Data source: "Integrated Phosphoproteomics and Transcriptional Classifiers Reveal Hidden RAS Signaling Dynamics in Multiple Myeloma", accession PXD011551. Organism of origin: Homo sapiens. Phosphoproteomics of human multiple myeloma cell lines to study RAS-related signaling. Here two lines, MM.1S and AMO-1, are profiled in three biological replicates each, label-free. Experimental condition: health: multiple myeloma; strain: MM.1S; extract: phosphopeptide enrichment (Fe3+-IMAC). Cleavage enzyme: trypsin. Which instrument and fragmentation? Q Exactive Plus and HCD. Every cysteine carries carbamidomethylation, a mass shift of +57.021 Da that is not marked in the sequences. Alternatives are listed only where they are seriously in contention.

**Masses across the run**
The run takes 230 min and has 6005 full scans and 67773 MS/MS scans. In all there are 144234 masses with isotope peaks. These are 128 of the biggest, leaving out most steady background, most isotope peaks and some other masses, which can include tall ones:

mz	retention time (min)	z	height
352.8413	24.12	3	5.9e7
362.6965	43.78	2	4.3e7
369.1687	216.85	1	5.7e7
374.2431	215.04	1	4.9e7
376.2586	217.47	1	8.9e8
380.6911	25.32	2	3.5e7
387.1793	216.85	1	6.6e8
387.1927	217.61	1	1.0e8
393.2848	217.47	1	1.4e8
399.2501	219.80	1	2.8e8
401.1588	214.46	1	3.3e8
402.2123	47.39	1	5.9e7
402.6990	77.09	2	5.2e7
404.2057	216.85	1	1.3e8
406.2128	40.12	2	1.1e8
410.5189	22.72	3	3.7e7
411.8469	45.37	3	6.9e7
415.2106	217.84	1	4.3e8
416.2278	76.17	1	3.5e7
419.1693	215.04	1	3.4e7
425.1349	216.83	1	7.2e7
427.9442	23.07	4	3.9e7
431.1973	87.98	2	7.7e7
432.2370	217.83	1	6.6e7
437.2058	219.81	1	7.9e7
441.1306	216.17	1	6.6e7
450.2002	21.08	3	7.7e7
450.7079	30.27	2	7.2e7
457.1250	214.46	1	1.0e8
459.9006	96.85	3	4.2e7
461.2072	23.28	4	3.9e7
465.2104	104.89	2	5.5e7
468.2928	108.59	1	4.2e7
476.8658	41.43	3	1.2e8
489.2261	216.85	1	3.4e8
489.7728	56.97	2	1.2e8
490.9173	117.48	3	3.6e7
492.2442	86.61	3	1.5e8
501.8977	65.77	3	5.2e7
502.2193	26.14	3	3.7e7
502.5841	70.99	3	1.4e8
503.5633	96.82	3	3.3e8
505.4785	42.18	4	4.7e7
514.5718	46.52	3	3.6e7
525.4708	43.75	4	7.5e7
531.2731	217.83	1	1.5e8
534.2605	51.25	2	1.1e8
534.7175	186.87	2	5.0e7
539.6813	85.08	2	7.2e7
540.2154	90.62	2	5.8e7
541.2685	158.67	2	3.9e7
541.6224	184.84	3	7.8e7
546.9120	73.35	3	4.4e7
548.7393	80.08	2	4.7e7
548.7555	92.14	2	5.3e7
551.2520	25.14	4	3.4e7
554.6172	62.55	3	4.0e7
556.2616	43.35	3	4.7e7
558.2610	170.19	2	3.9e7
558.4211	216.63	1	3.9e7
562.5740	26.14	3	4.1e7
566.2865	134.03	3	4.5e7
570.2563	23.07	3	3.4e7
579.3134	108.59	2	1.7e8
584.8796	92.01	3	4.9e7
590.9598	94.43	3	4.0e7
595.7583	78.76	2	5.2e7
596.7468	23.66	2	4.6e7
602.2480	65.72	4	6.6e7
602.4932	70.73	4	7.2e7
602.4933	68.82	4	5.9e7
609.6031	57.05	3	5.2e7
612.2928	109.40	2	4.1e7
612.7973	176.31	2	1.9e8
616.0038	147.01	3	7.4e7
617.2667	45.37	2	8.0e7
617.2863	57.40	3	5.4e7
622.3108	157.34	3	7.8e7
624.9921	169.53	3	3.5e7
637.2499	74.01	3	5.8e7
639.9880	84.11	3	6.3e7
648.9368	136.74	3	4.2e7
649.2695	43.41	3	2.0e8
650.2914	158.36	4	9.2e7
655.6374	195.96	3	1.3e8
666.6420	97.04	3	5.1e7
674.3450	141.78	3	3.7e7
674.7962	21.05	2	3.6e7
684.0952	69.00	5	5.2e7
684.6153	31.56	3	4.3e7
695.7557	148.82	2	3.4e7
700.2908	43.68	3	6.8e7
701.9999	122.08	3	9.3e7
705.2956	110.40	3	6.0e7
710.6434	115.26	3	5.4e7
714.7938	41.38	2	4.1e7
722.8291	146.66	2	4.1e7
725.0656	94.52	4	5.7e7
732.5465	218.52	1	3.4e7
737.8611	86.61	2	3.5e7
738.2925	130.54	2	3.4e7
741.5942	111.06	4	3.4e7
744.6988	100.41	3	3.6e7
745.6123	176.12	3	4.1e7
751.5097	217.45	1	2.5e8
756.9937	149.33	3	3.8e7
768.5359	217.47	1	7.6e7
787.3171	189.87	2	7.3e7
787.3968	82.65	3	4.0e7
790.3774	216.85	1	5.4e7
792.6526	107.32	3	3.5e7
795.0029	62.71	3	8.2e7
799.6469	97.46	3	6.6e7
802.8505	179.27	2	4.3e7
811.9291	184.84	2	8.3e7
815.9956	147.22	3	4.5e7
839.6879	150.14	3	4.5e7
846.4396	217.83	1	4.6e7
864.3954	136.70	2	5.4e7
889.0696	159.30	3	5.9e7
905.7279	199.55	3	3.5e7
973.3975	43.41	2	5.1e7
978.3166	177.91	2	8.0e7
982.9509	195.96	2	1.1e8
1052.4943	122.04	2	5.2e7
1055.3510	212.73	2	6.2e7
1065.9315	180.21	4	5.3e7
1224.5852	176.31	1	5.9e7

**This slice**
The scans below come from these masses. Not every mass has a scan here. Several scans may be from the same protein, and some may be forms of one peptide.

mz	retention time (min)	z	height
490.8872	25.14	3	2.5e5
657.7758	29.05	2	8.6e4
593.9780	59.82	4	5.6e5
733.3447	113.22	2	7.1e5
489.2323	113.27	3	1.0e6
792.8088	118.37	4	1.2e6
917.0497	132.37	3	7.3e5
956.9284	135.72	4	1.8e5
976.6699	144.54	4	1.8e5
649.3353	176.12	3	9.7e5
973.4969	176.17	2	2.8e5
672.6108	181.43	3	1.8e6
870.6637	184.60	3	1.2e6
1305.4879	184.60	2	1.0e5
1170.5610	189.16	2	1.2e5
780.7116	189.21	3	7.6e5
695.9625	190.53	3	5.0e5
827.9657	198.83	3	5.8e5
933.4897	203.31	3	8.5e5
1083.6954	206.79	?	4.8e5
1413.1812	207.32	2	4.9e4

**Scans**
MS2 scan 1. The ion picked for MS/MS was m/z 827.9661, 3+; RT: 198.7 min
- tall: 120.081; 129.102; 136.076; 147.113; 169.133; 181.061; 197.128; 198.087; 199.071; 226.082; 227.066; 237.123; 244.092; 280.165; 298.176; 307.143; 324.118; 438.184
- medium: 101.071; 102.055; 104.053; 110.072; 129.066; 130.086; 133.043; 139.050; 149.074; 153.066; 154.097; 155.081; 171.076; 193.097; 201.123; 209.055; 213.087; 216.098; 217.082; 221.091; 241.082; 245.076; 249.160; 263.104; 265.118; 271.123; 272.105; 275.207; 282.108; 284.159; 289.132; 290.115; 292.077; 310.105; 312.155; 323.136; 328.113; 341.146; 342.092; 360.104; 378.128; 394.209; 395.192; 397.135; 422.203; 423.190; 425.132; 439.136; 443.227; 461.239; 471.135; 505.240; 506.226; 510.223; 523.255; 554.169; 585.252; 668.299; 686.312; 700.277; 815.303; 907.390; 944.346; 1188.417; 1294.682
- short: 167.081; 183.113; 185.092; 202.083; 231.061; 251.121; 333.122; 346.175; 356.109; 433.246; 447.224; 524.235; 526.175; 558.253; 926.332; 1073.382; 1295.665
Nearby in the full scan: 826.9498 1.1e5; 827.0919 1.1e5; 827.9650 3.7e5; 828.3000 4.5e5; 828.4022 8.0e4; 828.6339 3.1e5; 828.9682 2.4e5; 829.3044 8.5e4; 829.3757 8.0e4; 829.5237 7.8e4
Peak annotations: 147.113 [y1]; 307.143 [y2]; 438.184 [y3]; 585.252 [y4]; 700.277 [y5]; 815.303 [y6]; 944.346 [y7]; 1073.382 [y8]; 1188.417 [y9]; 244.092 [b2]; 341.146 [b3]; 129.102 [y1-18]; 130.086 [y1-17]; 289.132 [y2-18]; 290.115 [y2-17]; 926.332 [y7-18]; 226.082 [b2-18]; 227.066 [b2-17]; 323.136 [b3-18]; 324.118 [b3-17]; 422.203 [b4-18]; 423.190 [b4-17]; 523.255 [b5-18]; 524.235 [b5-17]; 686.312 [b6-18]; 101.071 [a1]; 216.098 [a2]; 169.133 [int PV-28]; 183.113 [int VT-18]; 185.092 [int DP-28]; 197.128 [int PV]; 201.123 [int VT]; 213.087 [int DP]; 217.082 [int DE-28]; 231.061 [int DD]; 237.123 [int TY-28]; 245.076 [int DE]; 263.104 [int DF]; 265.118 [int TY]; 280.165 [int PVT-18]; 292.077 [int MC]; 298.176 [int PVT]; 312.155 [int DPV]; 342.092 [int EDD-18]; 360.104 [int EDD]; 378.128 [int DDF]; 461.239 [int PVTY]; 554.169 [int DFMC]; 102.055 [immonium E]; 104.053 [immonium M]; 120.081 [immonium F]; 133.043 [immonium C(cam)]; 136.076 [immonium Y]
Peptide: QDPVTYIS(ph)ET(ph)DEEDDFMCK (75%); else QDPVT(ph)YIS(ph)ETDEEDDFMCK (15%); else QDPVTY(ph)IS(ph)ETDEEDDFMCK (5%)
Positional isomers that this scan does not fully resolve.

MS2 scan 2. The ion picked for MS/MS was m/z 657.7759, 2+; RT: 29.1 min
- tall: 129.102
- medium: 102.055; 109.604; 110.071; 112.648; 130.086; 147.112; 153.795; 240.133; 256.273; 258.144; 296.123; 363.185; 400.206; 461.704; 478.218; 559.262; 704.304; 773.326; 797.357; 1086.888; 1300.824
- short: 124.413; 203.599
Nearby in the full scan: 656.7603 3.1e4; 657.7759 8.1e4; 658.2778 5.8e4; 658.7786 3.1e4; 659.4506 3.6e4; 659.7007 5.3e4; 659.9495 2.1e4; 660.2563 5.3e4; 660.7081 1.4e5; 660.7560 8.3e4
Peak annotations: 147.112 [y1]; 363.185 [y3]; 478.218 [y4]; 704.304 [y6]; 258.144 [b2]; 129.102 [y1-18]; 130.086 [y1-17]; 773.326 [y7-98]; 240.133 [b2-18]; 102.055 [immonium E]
Peptide: KESVS(ph)PEDSEK (90%); else KES(ph)VSPEDSEK (5%)
Positional isomers that this scan does not fully resolve.

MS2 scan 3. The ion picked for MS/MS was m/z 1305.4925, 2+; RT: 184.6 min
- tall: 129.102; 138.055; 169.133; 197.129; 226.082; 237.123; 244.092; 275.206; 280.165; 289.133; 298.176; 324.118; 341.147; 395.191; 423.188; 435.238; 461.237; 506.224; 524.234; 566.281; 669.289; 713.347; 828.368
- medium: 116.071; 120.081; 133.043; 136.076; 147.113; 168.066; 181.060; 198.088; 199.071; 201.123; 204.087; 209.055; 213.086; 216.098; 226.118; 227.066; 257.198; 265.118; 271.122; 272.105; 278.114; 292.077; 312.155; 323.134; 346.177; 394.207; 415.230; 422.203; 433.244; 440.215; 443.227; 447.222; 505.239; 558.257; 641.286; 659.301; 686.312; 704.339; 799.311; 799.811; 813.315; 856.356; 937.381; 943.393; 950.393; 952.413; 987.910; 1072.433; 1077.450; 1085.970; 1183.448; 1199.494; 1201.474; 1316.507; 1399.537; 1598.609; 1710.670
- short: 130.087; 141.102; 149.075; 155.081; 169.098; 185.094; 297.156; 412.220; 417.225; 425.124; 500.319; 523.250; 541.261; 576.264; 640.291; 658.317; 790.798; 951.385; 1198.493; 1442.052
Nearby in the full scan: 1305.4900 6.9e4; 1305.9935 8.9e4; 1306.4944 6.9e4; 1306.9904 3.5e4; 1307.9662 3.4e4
Peak annotations: 147.113 [y1]; 275.206 [y2]; 435.238 [y3]; 566.281 [y4]; 713.347 [y5]; 828.368 [y6]; 943.393 [y7]; 1072.433 [y8]; 1201.474 [y9]; 1316.507 [y10]; 244.092 [b2]; 341.147 [b3]; 440.215 [b4]; 541.261 [b5]; 129.102 [y1-18]; 130.087 [y1-17]; 257.198 [y2-18]; 417.225 [y3-18]; 1399.537 [y11-98]; 226.082 [b2-18]; 227.066 [b2-17]; 323.134 [b3-18]; 324.118 [b3-17]; 422.203 [b4-18]; 423.188 [b4-17]; 523.250 [b5-18]; 524.234 [b5-17]; 686.312 [b6-18]; 1183.448 [b19-98^2]; 216.098 [a2]; 412.220 [a4]; 280.165 [int PVT-18]; 298.176 [int PVT]; 312.155 [int DPV]; 461.237 [int PVTY]; 120.081 [immonium F]; 133.043 [immonium C(cam)]; 136.076 [immonium Y]
Peptide: QDPVTYIS(ph)ET(ph)DEEDDFMCKK (85%); else QDPVTY(ph)ISET(ph)DEEDDFMCKK (10%)
Positional isomers that this scan does not fully resolve.

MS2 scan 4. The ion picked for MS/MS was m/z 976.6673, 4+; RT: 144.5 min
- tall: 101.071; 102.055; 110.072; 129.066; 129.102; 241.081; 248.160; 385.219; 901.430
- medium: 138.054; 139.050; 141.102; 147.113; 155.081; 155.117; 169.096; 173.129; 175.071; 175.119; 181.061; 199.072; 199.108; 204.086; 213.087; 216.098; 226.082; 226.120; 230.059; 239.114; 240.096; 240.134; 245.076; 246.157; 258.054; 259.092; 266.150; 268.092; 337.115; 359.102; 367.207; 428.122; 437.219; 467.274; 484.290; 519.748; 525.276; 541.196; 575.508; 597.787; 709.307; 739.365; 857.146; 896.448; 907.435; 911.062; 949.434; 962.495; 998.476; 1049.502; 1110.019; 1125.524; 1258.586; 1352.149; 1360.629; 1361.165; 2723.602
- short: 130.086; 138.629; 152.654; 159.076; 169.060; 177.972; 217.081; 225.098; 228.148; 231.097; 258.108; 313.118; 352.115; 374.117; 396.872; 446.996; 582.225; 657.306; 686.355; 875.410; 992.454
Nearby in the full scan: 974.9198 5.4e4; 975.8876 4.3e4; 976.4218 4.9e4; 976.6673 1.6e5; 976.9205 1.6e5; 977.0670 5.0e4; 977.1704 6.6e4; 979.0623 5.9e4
Peak annotations: none
Peptide: unknown

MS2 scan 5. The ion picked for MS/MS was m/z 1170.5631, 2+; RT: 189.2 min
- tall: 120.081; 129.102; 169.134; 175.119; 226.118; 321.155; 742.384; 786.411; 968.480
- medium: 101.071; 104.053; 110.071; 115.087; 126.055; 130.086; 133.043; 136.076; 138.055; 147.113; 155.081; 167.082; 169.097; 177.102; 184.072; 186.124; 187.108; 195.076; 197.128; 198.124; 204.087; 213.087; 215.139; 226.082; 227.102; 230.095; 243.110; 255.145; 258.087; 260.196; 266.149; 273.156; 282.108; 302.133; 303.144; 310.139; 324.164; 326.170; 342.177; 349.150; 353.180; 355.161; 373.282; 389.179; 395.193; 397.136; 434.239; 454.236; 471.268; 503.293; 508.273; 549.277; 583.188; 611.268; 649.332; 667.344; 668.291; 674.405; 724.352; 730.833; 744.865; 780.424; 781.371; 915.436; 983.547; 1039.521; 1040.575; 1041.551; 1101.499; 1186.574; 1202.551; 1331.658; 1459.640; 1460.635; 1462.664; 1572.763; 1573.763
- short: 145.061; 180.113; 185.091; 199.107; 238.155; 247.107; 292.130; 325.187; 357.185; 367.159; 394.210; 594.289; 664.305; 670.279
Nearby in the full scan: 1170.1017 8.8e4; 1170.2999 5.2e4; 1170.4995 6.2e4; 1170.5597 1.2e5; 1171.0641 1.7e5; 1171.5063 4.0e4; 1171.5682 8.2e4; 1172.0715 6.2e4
Peak annotations: 147.113 [y1]; 260.196 [y2]; 373.282 [y3]; 674.405 [y6]; 983.547 [y9]; 1040.575 [y10]; 145.061 [b2]; 273.156 [b3]; 129.102 [y1-18]; 130.086 [y1-17]; 255.145 [b3-18]; 342.177 [b4-98]; 667.344 [b7-98]; 780.424 [b8-98]; 670.279 [b12-18^2]; 101.071 [immonium Q]; 104.053 [immonium M]; 136.076 [immonium Y]
Peptide: GSKS(ph)PDLLMYQGPPDTAEIIK (95%)

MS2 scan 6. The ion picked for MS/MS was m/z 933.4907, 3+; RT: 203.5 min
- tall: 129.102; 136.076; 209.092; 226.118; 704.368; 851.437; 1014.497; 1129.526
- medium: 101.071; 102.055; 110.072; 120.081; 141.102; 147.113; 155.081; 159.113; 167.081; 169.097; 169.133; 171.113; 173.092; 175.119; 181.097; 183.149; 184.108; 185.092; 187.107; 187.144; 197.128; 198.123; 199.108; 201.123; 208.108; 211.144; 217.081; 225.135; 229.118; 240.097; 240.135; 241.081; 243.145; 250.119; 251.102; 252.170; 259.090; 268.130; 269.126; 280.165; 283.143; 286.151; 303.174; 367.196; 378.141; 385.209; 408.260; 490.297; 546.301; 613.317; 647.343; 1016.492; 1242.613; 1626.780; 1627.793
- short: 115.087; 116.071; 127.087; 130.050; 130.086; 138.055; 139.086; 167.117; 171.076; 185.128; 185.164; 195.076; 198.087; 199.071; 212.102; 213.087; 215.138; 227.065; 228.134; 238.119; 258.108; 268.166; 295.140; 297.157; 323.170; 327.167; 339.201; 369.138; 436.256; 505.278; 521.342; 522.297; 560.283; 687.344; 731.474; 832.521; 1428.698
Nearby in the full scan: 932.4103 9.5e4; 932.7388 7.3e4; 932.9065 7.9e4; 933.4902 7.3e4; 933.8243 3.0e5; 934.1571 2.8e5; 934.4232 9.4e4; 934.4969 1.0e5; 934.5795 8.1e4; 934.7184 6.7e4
Peak annotations: 175.119 [y1]; 303.174 [y2]; 546.301 [y5]; 647.343 [y6]; 704.368 [y7]; 851.437 [y8]; 1014.497 [y9]; 1129.526 [y10]; 1242.613 [y11]; 243.145 [b2]; 286.151 [y2-17]; 687.344 [y7-17]; 225.135 [b2-18]; 226.118 [b2-17]; 323.170 [b3-17]; 436.256 [b4-17]; 378.141 [int PLS(ph)]; 385.209 [int PTSV]; 613.317 [int PTSVLD]; 101.071 [immonium Q]; 120.081 [immonium F]; 136.076 [immonium Y]
Peptide: NKPLS(ph)PIKLTPTSVLDYFGTGSVQR (50%); else NKPLSPIKLT(ph)PTSVLDYFGTGSVQR (40%)
Positional isomers that this scan does not fully resolve.

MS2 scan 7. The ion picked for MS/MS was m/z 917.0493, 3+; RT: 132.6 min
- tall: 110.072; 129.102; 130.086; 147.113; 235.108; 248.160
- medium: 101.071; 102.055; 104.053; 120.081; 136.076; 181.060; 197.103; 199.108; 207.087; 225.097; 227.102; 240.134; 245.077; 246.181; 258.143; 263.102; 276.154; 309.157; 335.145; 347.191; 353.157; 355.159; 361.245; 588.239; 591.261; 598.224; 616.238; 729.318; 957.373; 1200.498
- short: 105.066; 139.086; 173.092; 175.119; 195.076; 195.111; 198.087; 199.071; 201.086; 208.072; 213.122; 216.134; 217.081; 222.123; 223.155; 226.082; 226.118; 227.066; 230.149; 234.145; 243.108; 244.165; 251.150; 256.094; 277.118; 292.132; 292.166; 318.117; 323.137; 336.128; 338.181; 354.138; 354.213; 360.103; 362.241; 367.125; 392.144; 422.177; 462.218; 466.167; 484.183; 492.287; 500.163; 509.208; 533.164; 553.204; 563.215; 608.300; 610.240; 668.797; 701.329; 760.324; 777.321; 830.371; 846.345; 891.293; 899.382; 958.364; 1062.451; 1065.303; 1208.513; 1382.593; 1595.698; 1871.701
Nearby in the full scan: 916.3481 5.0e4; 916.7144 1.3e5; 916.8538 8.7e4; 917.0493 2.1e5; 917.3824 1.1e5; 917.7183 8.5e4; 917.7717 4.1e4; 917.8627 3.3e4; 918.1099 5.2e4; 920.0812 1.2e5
Peak annotations: 147.113 [y1]; 276.154 [y2]; 347.191 [y3]; 462.218 [y4]; 591.261 [y5]; 777.321 [y7]; 263.102 [b2]; 392.144 [b3]; 616.238 [b5]; 729.318 [b6]; 830.371 [b7]; 129.102 [y1-18]; 130.086 [y1-17]; 258.143 [y2-18]; 846.345 [y8-98]; 1200.498 [y11-98]; 598.224 [b5-18]; 899.382 [b8-18]; 1062.451 [b9-18]; 235.108 [a2]; 588.239 [a5]; 173.092 [int AE-28]; 197.103 [int SH-28]; 199.071 [int ES-18]; 199.108 [int PE-28]; 201.086 [int AE]; 207.087 [int SH-18]; 217.081 [int ES]; 223.155 [int HI-28]; 225.097 [int SH]; 227.066 [int DE-18]; 227.102 [int PE]; 243.108 [int QN]; 245.077 [int DE]; 251.150 [int HI]; 277.118 [int FE]; 292.166 [int YK]; 336.128 [int ESH-18]; 338.181 [int SHI]; 354.138 [int ESH]; 355.159 [int PEQ]; 360.103 [int DED]; 101.071 [immonium Q]; 102.055 [immonium E]; 110.072 [immonium H]; 120.081 [immonium F]; 136.076 [immonium Y]
Peptide: DFESHITSYKQNPEQS(ph)ADEDAEK as its M+1 isotope (98%)

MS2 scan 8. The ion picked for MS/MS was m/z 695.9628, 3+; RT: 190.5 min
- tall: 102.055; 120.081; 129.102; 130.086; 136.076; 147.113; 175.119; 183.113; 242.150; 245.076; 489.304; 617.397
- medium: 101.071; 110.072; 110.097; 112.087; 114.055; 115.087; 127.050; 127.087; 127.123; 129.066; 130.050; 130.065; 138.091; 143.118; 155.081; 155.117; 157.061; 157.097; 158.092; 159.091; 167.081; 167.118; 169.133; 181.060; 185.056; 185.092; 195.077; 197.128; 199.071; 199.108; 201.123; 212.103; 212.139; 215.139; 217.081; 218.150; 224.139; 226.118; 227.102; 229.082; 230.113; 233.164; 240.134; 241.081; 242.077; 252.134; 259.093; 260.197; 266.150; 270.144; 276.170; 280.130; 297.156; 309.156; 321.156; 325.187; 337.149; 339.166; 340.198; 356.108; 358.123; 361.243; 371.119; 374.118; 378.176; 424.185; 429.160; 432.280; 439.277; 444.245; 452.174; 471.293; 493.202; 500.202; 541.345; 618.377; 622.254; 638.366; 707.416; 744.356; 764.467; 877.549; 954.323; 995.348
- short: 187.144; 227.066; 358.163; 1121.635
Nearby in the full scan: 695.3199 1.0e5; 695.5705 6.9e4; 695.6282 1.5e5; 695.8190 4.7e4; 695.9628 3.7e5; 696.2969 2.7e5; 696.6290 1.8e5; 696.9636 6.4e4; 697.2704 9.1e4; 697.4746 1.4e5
Peak annotations: 147.113 [y1]; 260.197 [y2]; 361.243 [y3]; 432.280 [y4]; 489.304 [y5]; 617.397 [y6]; 764.467 [y7]; 877.549 [y8]; 439.277 [y8^2]; 129.102 [y1-18]; 130.086 [y1-17]; 471.293 [y5-18]; 157.061 [b2-98]; 270.144 [b3-98]; 212.103 [int GAT-18]; 230.113 [int GAT]; 356.108 [int DEE-18]; 358.163 [int DEL]; 374.118 [int DEE]; 102.055 [immonium E]; 120.081 [immonium F]
Peptide: SS(ph)LS(ph)GDEEDELFKGATLK (60%); else S(ph)SLS(ph)GDEEDELFKGATLK (40%)
Positional isomers that this scan does not fully resolve.

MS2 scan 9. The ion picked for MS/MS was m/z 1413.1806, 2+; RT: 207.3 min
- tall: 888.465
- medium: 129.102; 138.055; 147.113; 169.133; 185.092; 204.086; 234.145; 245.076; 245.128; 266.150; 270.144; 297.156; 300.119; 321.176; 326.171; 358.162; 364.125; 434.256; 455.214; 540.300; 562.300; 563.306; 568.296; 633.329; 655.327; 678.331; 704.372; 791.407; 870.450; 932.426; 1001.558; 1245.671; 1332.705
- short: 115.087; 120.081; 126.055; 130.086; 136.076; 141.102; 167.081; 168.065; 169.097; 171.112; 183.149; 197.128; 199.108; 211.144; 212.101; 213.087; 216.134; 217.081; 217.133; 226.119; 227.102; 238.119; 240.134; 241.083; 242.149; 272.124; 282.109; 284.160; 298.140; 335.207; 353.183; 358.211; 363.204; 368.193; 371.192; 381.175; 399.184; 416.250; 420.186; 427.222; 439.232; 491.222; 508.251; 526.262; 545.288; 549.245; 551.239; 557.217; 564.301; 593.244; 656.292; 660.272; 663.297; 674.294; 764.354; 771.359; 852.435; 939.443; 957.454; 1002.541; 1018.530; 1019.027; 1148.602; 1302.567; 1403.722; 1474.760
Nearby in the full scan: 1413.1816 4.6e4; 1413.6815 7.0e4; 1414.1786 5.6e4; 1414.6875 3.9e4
Peak annotations: 147.113 [y1]; 234.145 [y2]; 321.176 [y3]; 434.256 [y4]; 563.306 [y5]; 678.331 [y6]; 791.407 [y7]; 888.465 [y8]; 1001.558 [y9]; 1148.602 [y10]; 1245.671 [y11]; 1332.705 [y12]; 1403.722 [y13]; 1474.760 [y14]; 129.102 [y1-18]; 130.086 [y1-17]; 216.134 [y2-18]; 416.250 [y4-18]; 545.288 [y5-18]; 870.450 [y8-18]; 1018.530 [y20-98^2]; 169.097 [b2-18]; 270.144 [b3-18]; 371.192 [b4-18]; 674.294 [b7-18]; 771.359 [b8-18]; 957.454 [b10-98]; 167.081 [int SP-18]; 169.133 [int PV-28]; 183.149 [int IP-28]; 185.092 [int SP]; 197.128 [int PV]; 211.144 [int IP]; 217.081 [int TD]; 217.133 [int PF-28]; 245.076 [int DE]; 245.128 [int PF]; 266.150 [int SPV-18]; 282.109 [int DSP-18]; 284.160 [int SPV]; 297.156 [int PAQ]; 300.119 [int DSP]; 326.171 [int PLD]; 358.162 [int LDE]; 358.211 [int PFI]; 364.125 [int PVS(ph)]; 368.193 [int PAQA]; 399.184 [int DSPV]; 439.232 [int PAQAA]; 455.214 [int PLDE]; 526.262 [int PAQAAS]; 568.296 [int PLDEL]; 655.327 [int PLDELS]; 660.272 [int PVS(ph)PAQ]; 120.081 [immonium F]; 1019.027 [y20-98^2 iso1]
Peptide: VSTTTDSPVS(ph)PAQAASPFIPLDELSSK (80%); else VSTTTDS(ph)PVSPAQAASPFIPLDELSSK (10%)
Positional isomers that this scan does not fully resolve.

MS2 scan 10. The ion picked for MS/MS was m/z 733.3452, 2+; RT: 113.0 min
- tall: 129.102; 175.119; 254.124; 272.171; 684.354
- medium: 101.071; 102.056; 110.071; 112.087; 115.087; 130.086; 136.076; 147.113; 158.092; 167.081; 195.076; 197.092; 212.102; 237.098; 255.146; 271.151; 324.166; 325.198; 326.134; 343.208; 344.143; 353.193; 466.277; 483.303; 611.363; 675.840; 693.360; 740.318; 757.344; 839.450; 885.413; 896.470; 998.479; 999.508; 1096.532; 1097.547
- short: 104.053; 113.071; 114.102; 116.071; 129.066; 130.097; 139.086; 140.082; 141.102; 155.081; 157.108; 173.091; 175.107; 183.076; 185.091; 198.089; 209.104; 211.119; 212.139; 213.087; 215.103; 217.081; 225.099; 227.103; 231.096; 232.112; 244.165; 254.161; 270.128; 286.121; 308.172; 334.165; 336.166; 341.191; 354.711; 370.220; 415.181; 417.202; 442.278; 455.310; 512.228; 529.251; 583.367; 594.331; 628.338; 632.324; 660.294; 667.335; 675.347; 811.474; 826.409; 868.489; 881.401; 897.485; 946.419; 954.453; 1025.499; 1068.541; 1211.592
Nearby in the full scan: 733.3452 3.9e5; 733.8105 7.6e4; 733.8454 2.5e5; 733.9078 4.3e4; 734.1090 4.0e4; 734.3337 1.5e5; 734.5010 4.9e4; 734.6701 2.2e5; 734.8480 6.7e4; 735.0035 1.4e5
Peak annotations: 175.119 [y1]; 272.171 [y2]; 271.151 [b2]; 370.220 [b3]; 483.303 [b4]; 611.363 [b5]; 354.711 [b6^2]; 839.450 [b7]; 896.470 [b8]; 157.108 [y1-18]; 158.092 [y1-17]; 254.161 [y2-18]; 255.146 [y2-17]; 341.191 [y3-98]; 529.251 [y5-98]; 660.294 [y6-98]; 757.344 [y7-98]; 885.413 [y8-98]; 254.124 [b2-17]; 353.193 [b3-17]; 466.277 [b4-17]; 594.331 [b5-17]; 1096.532 [b10-98]; 455.310 [a4]; 583.367 [a5]; 684.354 [precursor-98^2]; 286.121 [int PMG]; 101.071 [immonium Q]; 104.053 [immonium M]; 112.087 [immonium R-17]
Peptide: NRVIQPMGMS(ph)PR (99%)

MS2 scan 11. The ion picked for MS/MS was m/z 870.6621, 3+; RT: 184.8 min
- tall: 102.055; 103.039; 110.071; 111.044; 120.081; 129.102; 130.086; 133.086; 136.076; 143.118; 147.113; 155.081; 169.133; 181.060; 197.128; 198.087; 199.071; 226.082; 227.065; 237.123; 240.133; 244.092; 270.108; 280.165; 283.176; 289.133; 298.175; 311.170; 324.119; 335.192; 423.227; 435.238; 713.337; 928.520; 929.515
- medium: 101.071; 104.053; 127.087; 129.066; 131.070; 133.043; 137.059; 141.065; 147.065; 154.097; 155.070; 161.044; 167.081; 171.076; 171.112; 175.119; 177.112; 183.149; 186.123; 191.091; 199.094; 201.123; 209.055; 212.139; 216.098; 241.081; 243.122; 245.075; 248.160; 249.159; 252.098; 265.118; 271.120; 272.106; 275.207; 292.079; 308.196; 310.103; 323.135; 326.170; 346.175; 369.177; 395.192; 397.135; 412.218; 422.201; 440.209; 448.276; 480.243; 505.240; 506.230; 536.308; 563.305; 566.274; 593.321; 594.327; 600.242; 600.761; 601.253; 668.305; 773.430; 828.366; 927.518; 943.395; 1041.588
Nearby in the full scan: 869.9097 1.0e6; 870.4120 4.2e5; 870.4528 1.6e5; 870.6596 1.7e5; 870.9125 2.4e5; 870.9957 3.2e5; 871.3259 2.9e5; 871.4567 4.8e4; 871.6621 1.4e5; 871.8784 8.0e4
Peak annotations: 147.113 [y1]; 275.207 [y2]; 435.238 [y3]; 566.274 [y4]; 713.337 [y5]; 828.366 [y6]; 943.395 [y7]; 601.253 [y9^2]; 244.092 [b2]; 440.209 [b4]; 129.102 [y1-18]; 130.086 [y1-17]; 226.082 [b2-18]; 227.065 [b2-17]; 323.135 [b3-18]; 324.119 [b3-17]; 422.201 [b4-18]; 101.071 [a1]; 216.098 [a2]; 412.218 [a4]; 102.055 [immonium E]; 104.053 [immonium M]; 120.081 [immonium F]; 133.043 [immonium C(cam)]; 136.076 [immonium Y]
Peptide: QDPVT(ph)Y(ph)ISETDEEDDFMCKK (30%); else QDPVTY(ph)IS(ph)ETDEEDDFMCKK (30%); else QDPVT(ph)YIS(ph)ETDEEDDFMCKK (15%); else QDPVTYIS(ph)ET(ph)DEEDDFMCKK (10%)
Positional isomers that this scan does not fully resolve.

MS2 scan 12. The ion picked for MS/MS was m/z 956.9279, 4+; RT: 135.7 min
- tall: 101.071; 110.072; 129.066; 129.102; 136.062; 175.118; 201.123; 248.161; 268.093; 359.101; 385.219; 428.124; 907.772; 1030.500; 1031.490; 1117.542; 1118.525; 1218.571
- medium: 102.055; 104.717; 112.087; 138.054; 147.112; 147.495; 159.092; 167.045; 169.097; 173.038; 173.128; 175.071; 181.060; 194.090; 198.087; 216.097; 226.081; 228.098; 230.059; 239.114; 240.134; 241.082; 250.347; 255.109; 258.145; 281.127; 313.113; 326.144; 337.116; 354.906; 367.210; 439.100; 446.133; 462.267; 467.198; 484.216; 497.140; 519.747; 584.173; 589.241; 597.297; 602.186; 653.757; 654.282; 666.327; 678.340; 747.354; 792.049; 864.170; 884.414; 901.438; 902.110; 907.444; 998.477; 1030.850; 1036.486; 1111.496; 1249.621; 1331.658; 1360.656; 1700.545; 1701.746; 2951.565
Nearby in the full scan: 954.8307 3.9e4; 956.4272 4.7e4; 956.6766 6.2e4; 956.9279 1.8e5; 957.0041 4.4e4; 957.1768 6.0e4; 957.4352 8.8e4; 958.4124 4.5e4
Peak annotations: 147.112 [y1]; 248.161 [y2]; 385.219 [y3]; 901.438 [y8]; 519.747 [y9^2]; 1360.656 [y27^2]; 907.444 [y27^3]; 175.071 [b2]; 129.102 [y1-18]; 367.210 [y3-18]; 884.414 [y8-17]; 1118.525 [y22-18^2]; 240.134 [int PAA]; 258.145 [int LGS]; 326.144 [int TSH]; 101.071 [immonium Q]; 102.055 [immonium E]; 110.072 [immonium H]; 112.087 [immonium R-17]; 907.772 [y27^3 iso1]
Peptide: SSSCES(ph)LGSQPAAARPPSVDSLSSASTSHSENSVHTK as its M+2 isotope (15%); else SSS(ph)CESLGSQPAAARPPSVDSLSSASTSHSENSVHTK as its M+2 isotope (10%); else SSSCESLGSQPAAARPPSVDSLSS(ph)ASTSHSENSVHTK as its M+2 isotope (5%); else SSSCESLGS(ph)QPAAARPPSVDSLSSASTSHSENSVHTK as its M+2 isotope (5%)
Positional isomers that this scan does not fully resolve.

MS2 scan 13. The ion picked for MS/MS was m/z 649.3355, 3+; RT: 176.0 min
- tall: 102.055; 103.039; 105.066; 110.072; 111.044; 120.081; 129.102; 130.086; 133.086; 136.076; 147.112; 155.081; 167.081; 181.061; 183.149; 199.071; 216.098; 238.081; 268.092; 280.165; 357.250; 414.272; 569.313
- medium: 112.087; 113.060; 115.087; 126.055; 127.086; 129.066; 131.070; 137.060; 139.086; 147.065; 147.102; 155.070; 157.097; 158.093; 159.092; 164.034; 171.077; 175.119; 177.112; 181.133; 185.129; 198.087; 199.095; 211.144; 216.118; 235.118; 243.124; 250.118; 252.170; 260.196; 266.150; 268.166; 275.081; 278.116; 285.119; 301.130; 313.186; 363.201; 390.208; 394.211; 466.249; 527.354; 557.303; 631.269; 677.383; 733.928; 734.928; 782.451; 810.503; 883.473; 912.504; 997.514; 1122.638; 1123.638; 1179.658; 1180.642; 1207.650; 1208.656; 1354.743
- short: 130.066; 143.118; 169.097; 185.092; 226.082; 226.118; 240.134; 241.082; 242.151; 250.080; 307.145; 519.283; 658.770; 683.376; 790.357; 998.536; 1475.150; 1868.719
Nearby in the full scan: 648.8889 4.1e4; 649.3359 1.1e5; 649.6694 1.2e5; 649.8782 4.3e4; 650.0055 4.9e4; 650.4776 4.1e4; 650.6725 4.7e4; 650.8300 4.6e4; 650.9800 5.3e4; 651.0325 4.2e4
Peak annotations: 147.112 [y1]; 260.196 [y2]; 357.250 [y3]; 414.272 [y4]; 527.354 [y5]; 810.503 [y8]; 677.383 [y12^2]; 733.928 [y13^2]; 782.451 [y14^2]; 216.098 [b2]; 129.102 [y1-18]; 130.086 [y1-17]; 198.087 [b2-18]; 199.071 [b2-17]; 285.119 [b3-98]; 268.166 [int LGP]; 112.087 [immonium R-17]
Peptide: SQS(ph)PINCIRPSVLGPLK (99%)

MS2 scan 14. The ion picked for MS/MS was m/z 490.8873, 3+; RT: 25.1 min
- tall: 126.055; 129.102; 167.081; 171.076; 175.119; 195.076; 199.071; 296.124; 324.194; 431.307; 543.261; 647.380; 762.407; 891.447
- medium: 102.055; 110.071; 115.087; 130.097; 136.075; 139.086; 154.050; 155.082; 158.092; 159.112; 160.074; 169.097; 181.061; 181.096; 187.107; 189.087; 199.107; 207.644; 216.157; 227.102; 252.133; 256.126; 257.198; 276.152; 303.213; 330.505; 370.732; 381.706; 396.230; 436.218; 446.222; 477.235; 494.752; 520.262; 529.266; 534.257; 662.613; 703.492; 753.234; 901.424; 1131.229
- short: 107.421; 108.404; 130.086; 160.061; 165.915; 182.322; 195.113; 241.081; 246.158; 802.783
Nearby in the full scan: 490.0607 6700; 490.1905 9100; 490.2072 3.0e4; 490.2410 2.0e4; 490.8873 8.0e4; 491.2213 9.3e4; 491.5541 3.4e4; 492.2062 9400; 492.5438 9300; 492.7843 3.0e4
Peak annotations: 175.119 [y1]; 303.213 [y2]; 431.307 [y3]; 216.157 [y3^2]; 647.380 [y5]; 324.194 [y5^2]; 762.407 [y6]; 381.706 [y6^2]; 891.447 [y7]; 494.752 [y8^2]; 158.092 [y1-17]; 207.644 [y3-17^2]; 529.266 [y9-98^2]; 199.071 [b2-18]; 102.055 [a1]; 189.087 [a2]; 159.112 [int SV-28]; 169.097 [int SV-18]; 187.107 [int SV]; 199.107 [int PE-28]; 227.102 [int PE]; 257.198 [int KK]
Peptide: ESVS(ph)PEDSEKKR (98%)

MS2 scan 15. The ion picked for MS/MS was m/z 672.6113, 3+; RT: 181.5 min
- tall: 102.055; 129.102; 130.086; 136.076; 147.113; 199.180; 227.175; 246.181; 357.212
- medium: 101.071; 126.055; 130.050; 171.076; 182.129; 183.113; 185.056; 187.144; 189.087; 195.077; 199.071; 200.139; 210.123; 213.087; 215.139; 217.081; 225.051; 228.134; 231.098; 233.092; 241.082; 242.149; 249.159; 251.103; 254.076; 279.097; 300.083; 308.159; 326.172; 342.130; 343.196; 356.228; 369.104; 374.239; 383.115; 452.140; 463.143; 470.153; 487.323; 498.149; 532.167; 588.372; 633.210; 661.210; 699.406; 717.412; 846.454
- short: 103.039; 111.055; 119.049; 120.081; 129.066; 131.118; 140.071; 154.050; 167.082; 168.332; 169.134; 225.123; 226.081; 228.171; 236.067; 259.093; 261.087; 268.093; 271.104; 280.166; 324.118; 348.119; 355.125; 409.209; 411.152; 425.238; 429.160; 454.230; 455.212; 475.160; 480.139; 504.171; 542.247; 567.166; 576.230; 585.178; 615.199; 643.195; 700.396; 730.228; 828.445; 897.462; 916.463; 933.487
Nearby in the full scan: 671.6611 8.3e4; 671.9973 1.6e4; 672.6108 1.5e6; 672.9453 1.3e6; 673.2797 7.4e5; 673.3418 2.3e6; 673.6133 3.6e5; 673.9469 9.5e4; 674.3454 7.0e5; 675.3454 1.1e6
Peak annotations: 147.113 [y1]; 246.181 [y2]; 374.239 [y3]; 487.323 [y4]; 588.372 [y5]; 717.412 [y6]; 846.454 [y7]; 933.487 [y8]; 227.175 [b2]; 129.102 [y1-18]; 130.086 [y1-17]; 228.171 [y2-18]; 356.228 [y3-18]; 357.212 [y3-17]; 699.406 [y6-18]; 828.445 [y7-18]; 916.463 [y8-17]; 199.180 [a2]; 187.144 [int TL-28]; 189.087 [int ES-28]; 199.071 [int ES-18]; 200.139 [int QV-28]; 213.087 [int ET-18]; 215.139 [int TL]; 217.081 [int ES]; 228.134 [int QV]; 231.098 [int ET]; 241.082 [int EE-18]; 242.149 [int LQ]; 251.103 [int YD-28]; 259.093 [int EE]; 279.097 [int YD]; 343.196 [int TLQ]; 101.071 [immonium Q]; 102.055 [immonium E]; 136.076 [immonium Y]
Peptide: IIYDS(ph)DS(ph)ESEETLQVK (70%); else IIY(ph)DSDS(ph)ESEETLQVK (10%); else IIY(ph)DS(ph)DSESEETLQVK (5%)
Positional isomers that this scan does not fully resolve.

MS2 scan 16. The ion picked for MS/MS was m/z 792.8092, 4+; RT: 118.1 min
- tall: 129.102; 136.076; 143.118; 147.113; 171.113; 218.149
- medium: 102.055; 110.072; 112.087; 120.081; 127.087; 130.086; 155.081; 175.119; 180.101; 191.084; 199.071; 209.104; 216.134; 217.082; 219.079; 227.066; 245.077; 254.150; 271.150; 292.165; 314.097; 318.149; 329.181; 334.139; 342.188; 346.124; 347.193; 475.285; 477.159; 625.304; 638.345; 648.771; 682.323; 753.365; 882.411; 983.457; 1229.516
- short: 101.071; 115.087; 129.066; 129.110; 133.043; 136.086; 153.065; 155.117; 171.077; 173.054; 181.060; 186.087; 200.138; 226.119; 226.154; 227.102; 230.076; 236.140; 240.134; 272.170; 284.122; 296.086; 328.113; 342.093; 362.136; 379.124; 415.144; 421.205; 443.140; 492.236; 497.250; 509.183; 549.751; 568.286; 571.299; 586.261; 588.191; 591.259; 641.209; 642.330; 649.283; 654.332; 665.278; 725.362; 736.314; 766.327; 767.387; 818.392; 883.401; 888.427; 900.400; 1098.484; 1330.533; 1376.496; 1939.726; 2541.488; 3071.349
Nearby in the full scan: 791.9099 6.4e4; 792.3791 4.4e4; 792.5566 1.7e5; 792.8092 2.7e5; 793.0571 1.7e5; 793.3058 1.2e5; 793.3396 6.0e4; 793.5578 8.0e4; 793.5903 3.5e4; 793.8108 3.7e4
Peak annotations: 147.113 [y1]; 218.149 [y2]; 347.193 [y3]; 475.285 [y4]; 638.345 [y5]; 767.387 [y6]; 882.411 [y7]; 983.457 [y8]; 492.236 [y8^2]; 1098.484 [y9]; 549.751 [y9^2]; 171.113 [b2]; 318.149 [b3]; 129.102 [y1-18]; 130.086 [y1-17]; 200.138 [y2-18]; 329.181 [y3-18]; 591.259 [y10-98^2]; 648.771 [y11-98^2]; 254.150 [b3-64]; 143.118 [a2]; 129.066 [int AG]; 186.087 [int GQ]; 191.084 [int M(ox)A-28]; 199.071 [int DT-18]; 217.082 [int DT]; 219.079 [int M(ox)A]; 227.066 [int ED-18]; 227.102 [int PE]; 245.077 [int ED]; 271.150 [int GGR]; 284.122 [int PEG]; 292.165 [int YK]; 328.113 [int TDE-18]; 342.188 [int AGGR]; 346.124 [int TDE]; 421.205 [int EYK]; 509.183 [int TDEY]; 101.071 [immonium Q]; 102.055 [immonium E]; 112.087 [immonium R-17]; 136.076 [immonium Y]
Peptide: GLM(ox)AGGRPEGQYS(ph)EDEDT(ph)DTDEYKEAK as its M+1 isotope (60%); else GLM(ox)AGGRPEGQY(ph)SEDEDT(ph)DTDEYKEAK as its M+1 isotope (30%); else GLM(ox)AGGRPEGQY(ph)S(ph)EDEDTDTDEYKEAK as its M+1 isotope (5%)
Positional isomers that this scan does not fully resolve.

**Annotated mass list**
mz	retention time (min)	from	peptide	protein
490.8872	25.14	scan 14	ESVS(ph)PEDSEKKR	RFC1
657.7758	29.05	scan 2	KESVS(ph)PEDSEK (site uncertain)	RFC1
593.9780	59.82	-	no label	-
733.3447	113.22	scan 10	NRVIQPMGMS(ph)PR	RIC8A
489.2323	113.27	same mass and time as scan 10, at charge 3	NRVIQPMGMS(ph)PR	RIC8A
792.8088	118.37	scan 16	GLM(ox)AGGRPEGQYS(ph)EDEDT(ph)DTDEYKEAK as its M+1 isotope (site uncertain)	RIC8A
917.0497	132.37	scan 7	DFESHITSYKQNPEQS(ph)ADEDAEK as its M+1 isotope	EIF3CL (or a close relative)
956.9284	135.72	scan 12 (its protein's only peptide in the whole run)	SSSCES(ph)LGSQPAAARPPSVDSLSSASTSHSENSVHTK as its M+2 isotope (only a guess)	MTMR2, if the peptide is right (rests on one peptide)
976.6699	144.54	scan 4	no label	-
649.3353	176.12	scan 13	SQS(ph)PINCIRPSVLGPLK	PABIR1
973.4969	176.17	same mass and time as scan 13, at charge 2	SQS(ph)PINCIRPSVLGPLK	PABIR1
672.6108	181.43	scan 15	IIYDS(ph)DS(ph)ESEETLQVK (site uncertain)	RFC1
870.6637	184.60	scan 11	QDPVT(ph)Y(ph)ISETDEEDDFMCKK (site uncertain)	RFC1
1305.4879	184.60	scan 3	QDPVTYIS(ph)ET(ph)DEEDDFMCKK (site uncertain)	RFC1
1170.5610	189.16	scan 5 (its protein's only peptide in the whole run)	GSKS(ph)PDLLMYQGPPDTAEIIK	KGD4 (rests on one peptide)
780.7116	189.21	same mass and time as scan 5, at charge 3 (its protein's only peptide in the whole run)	GSKS(ph)PDLLMYQGPPDTAEIIK	KGD4 (rests on one peptide)
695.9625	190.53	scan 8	SS(ph)LS(ph)GDEEDELFKGATLK (site uncertain)	FKBP15
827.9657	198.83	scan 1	QDPVTYIS(ph)ET(ph)DEEDDFMCK (site uncertain)	RFC1
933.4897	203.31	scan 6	NKPLS(ph)PIKLTPTSVLDYFGTGSVQR (site uncertain)	RFC1
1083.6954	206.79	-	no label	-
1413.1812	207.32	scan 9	VSTTTDSPVS(ph)PAQAASPFIPLDELSSK (site uncertain)	PABIR1

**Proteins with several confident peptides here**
- Scans 1, 2, 3, 6, 11, 14 and 15: 6 peptides of Replication factor C subunit 1 (RFC1, P35251). These scans cover residues 65-80, 101-120, 152-176 and 364-376 of its 1148 residues.
- Scans 9 and 13: 2 peptides of PPP2R1A-PPP2R2A-interacting phosphatase regulator 1 (PABIR1, Q96E09). These scans cover residues 187-203 and 261-287 of its 287 residues.
- Scans 10 and 16: 2 peptides of Chaperone Ric-8A (RIC8A, Q9NPQ8). These scans cover residues 424-450 and 493-504 of its 531 residues.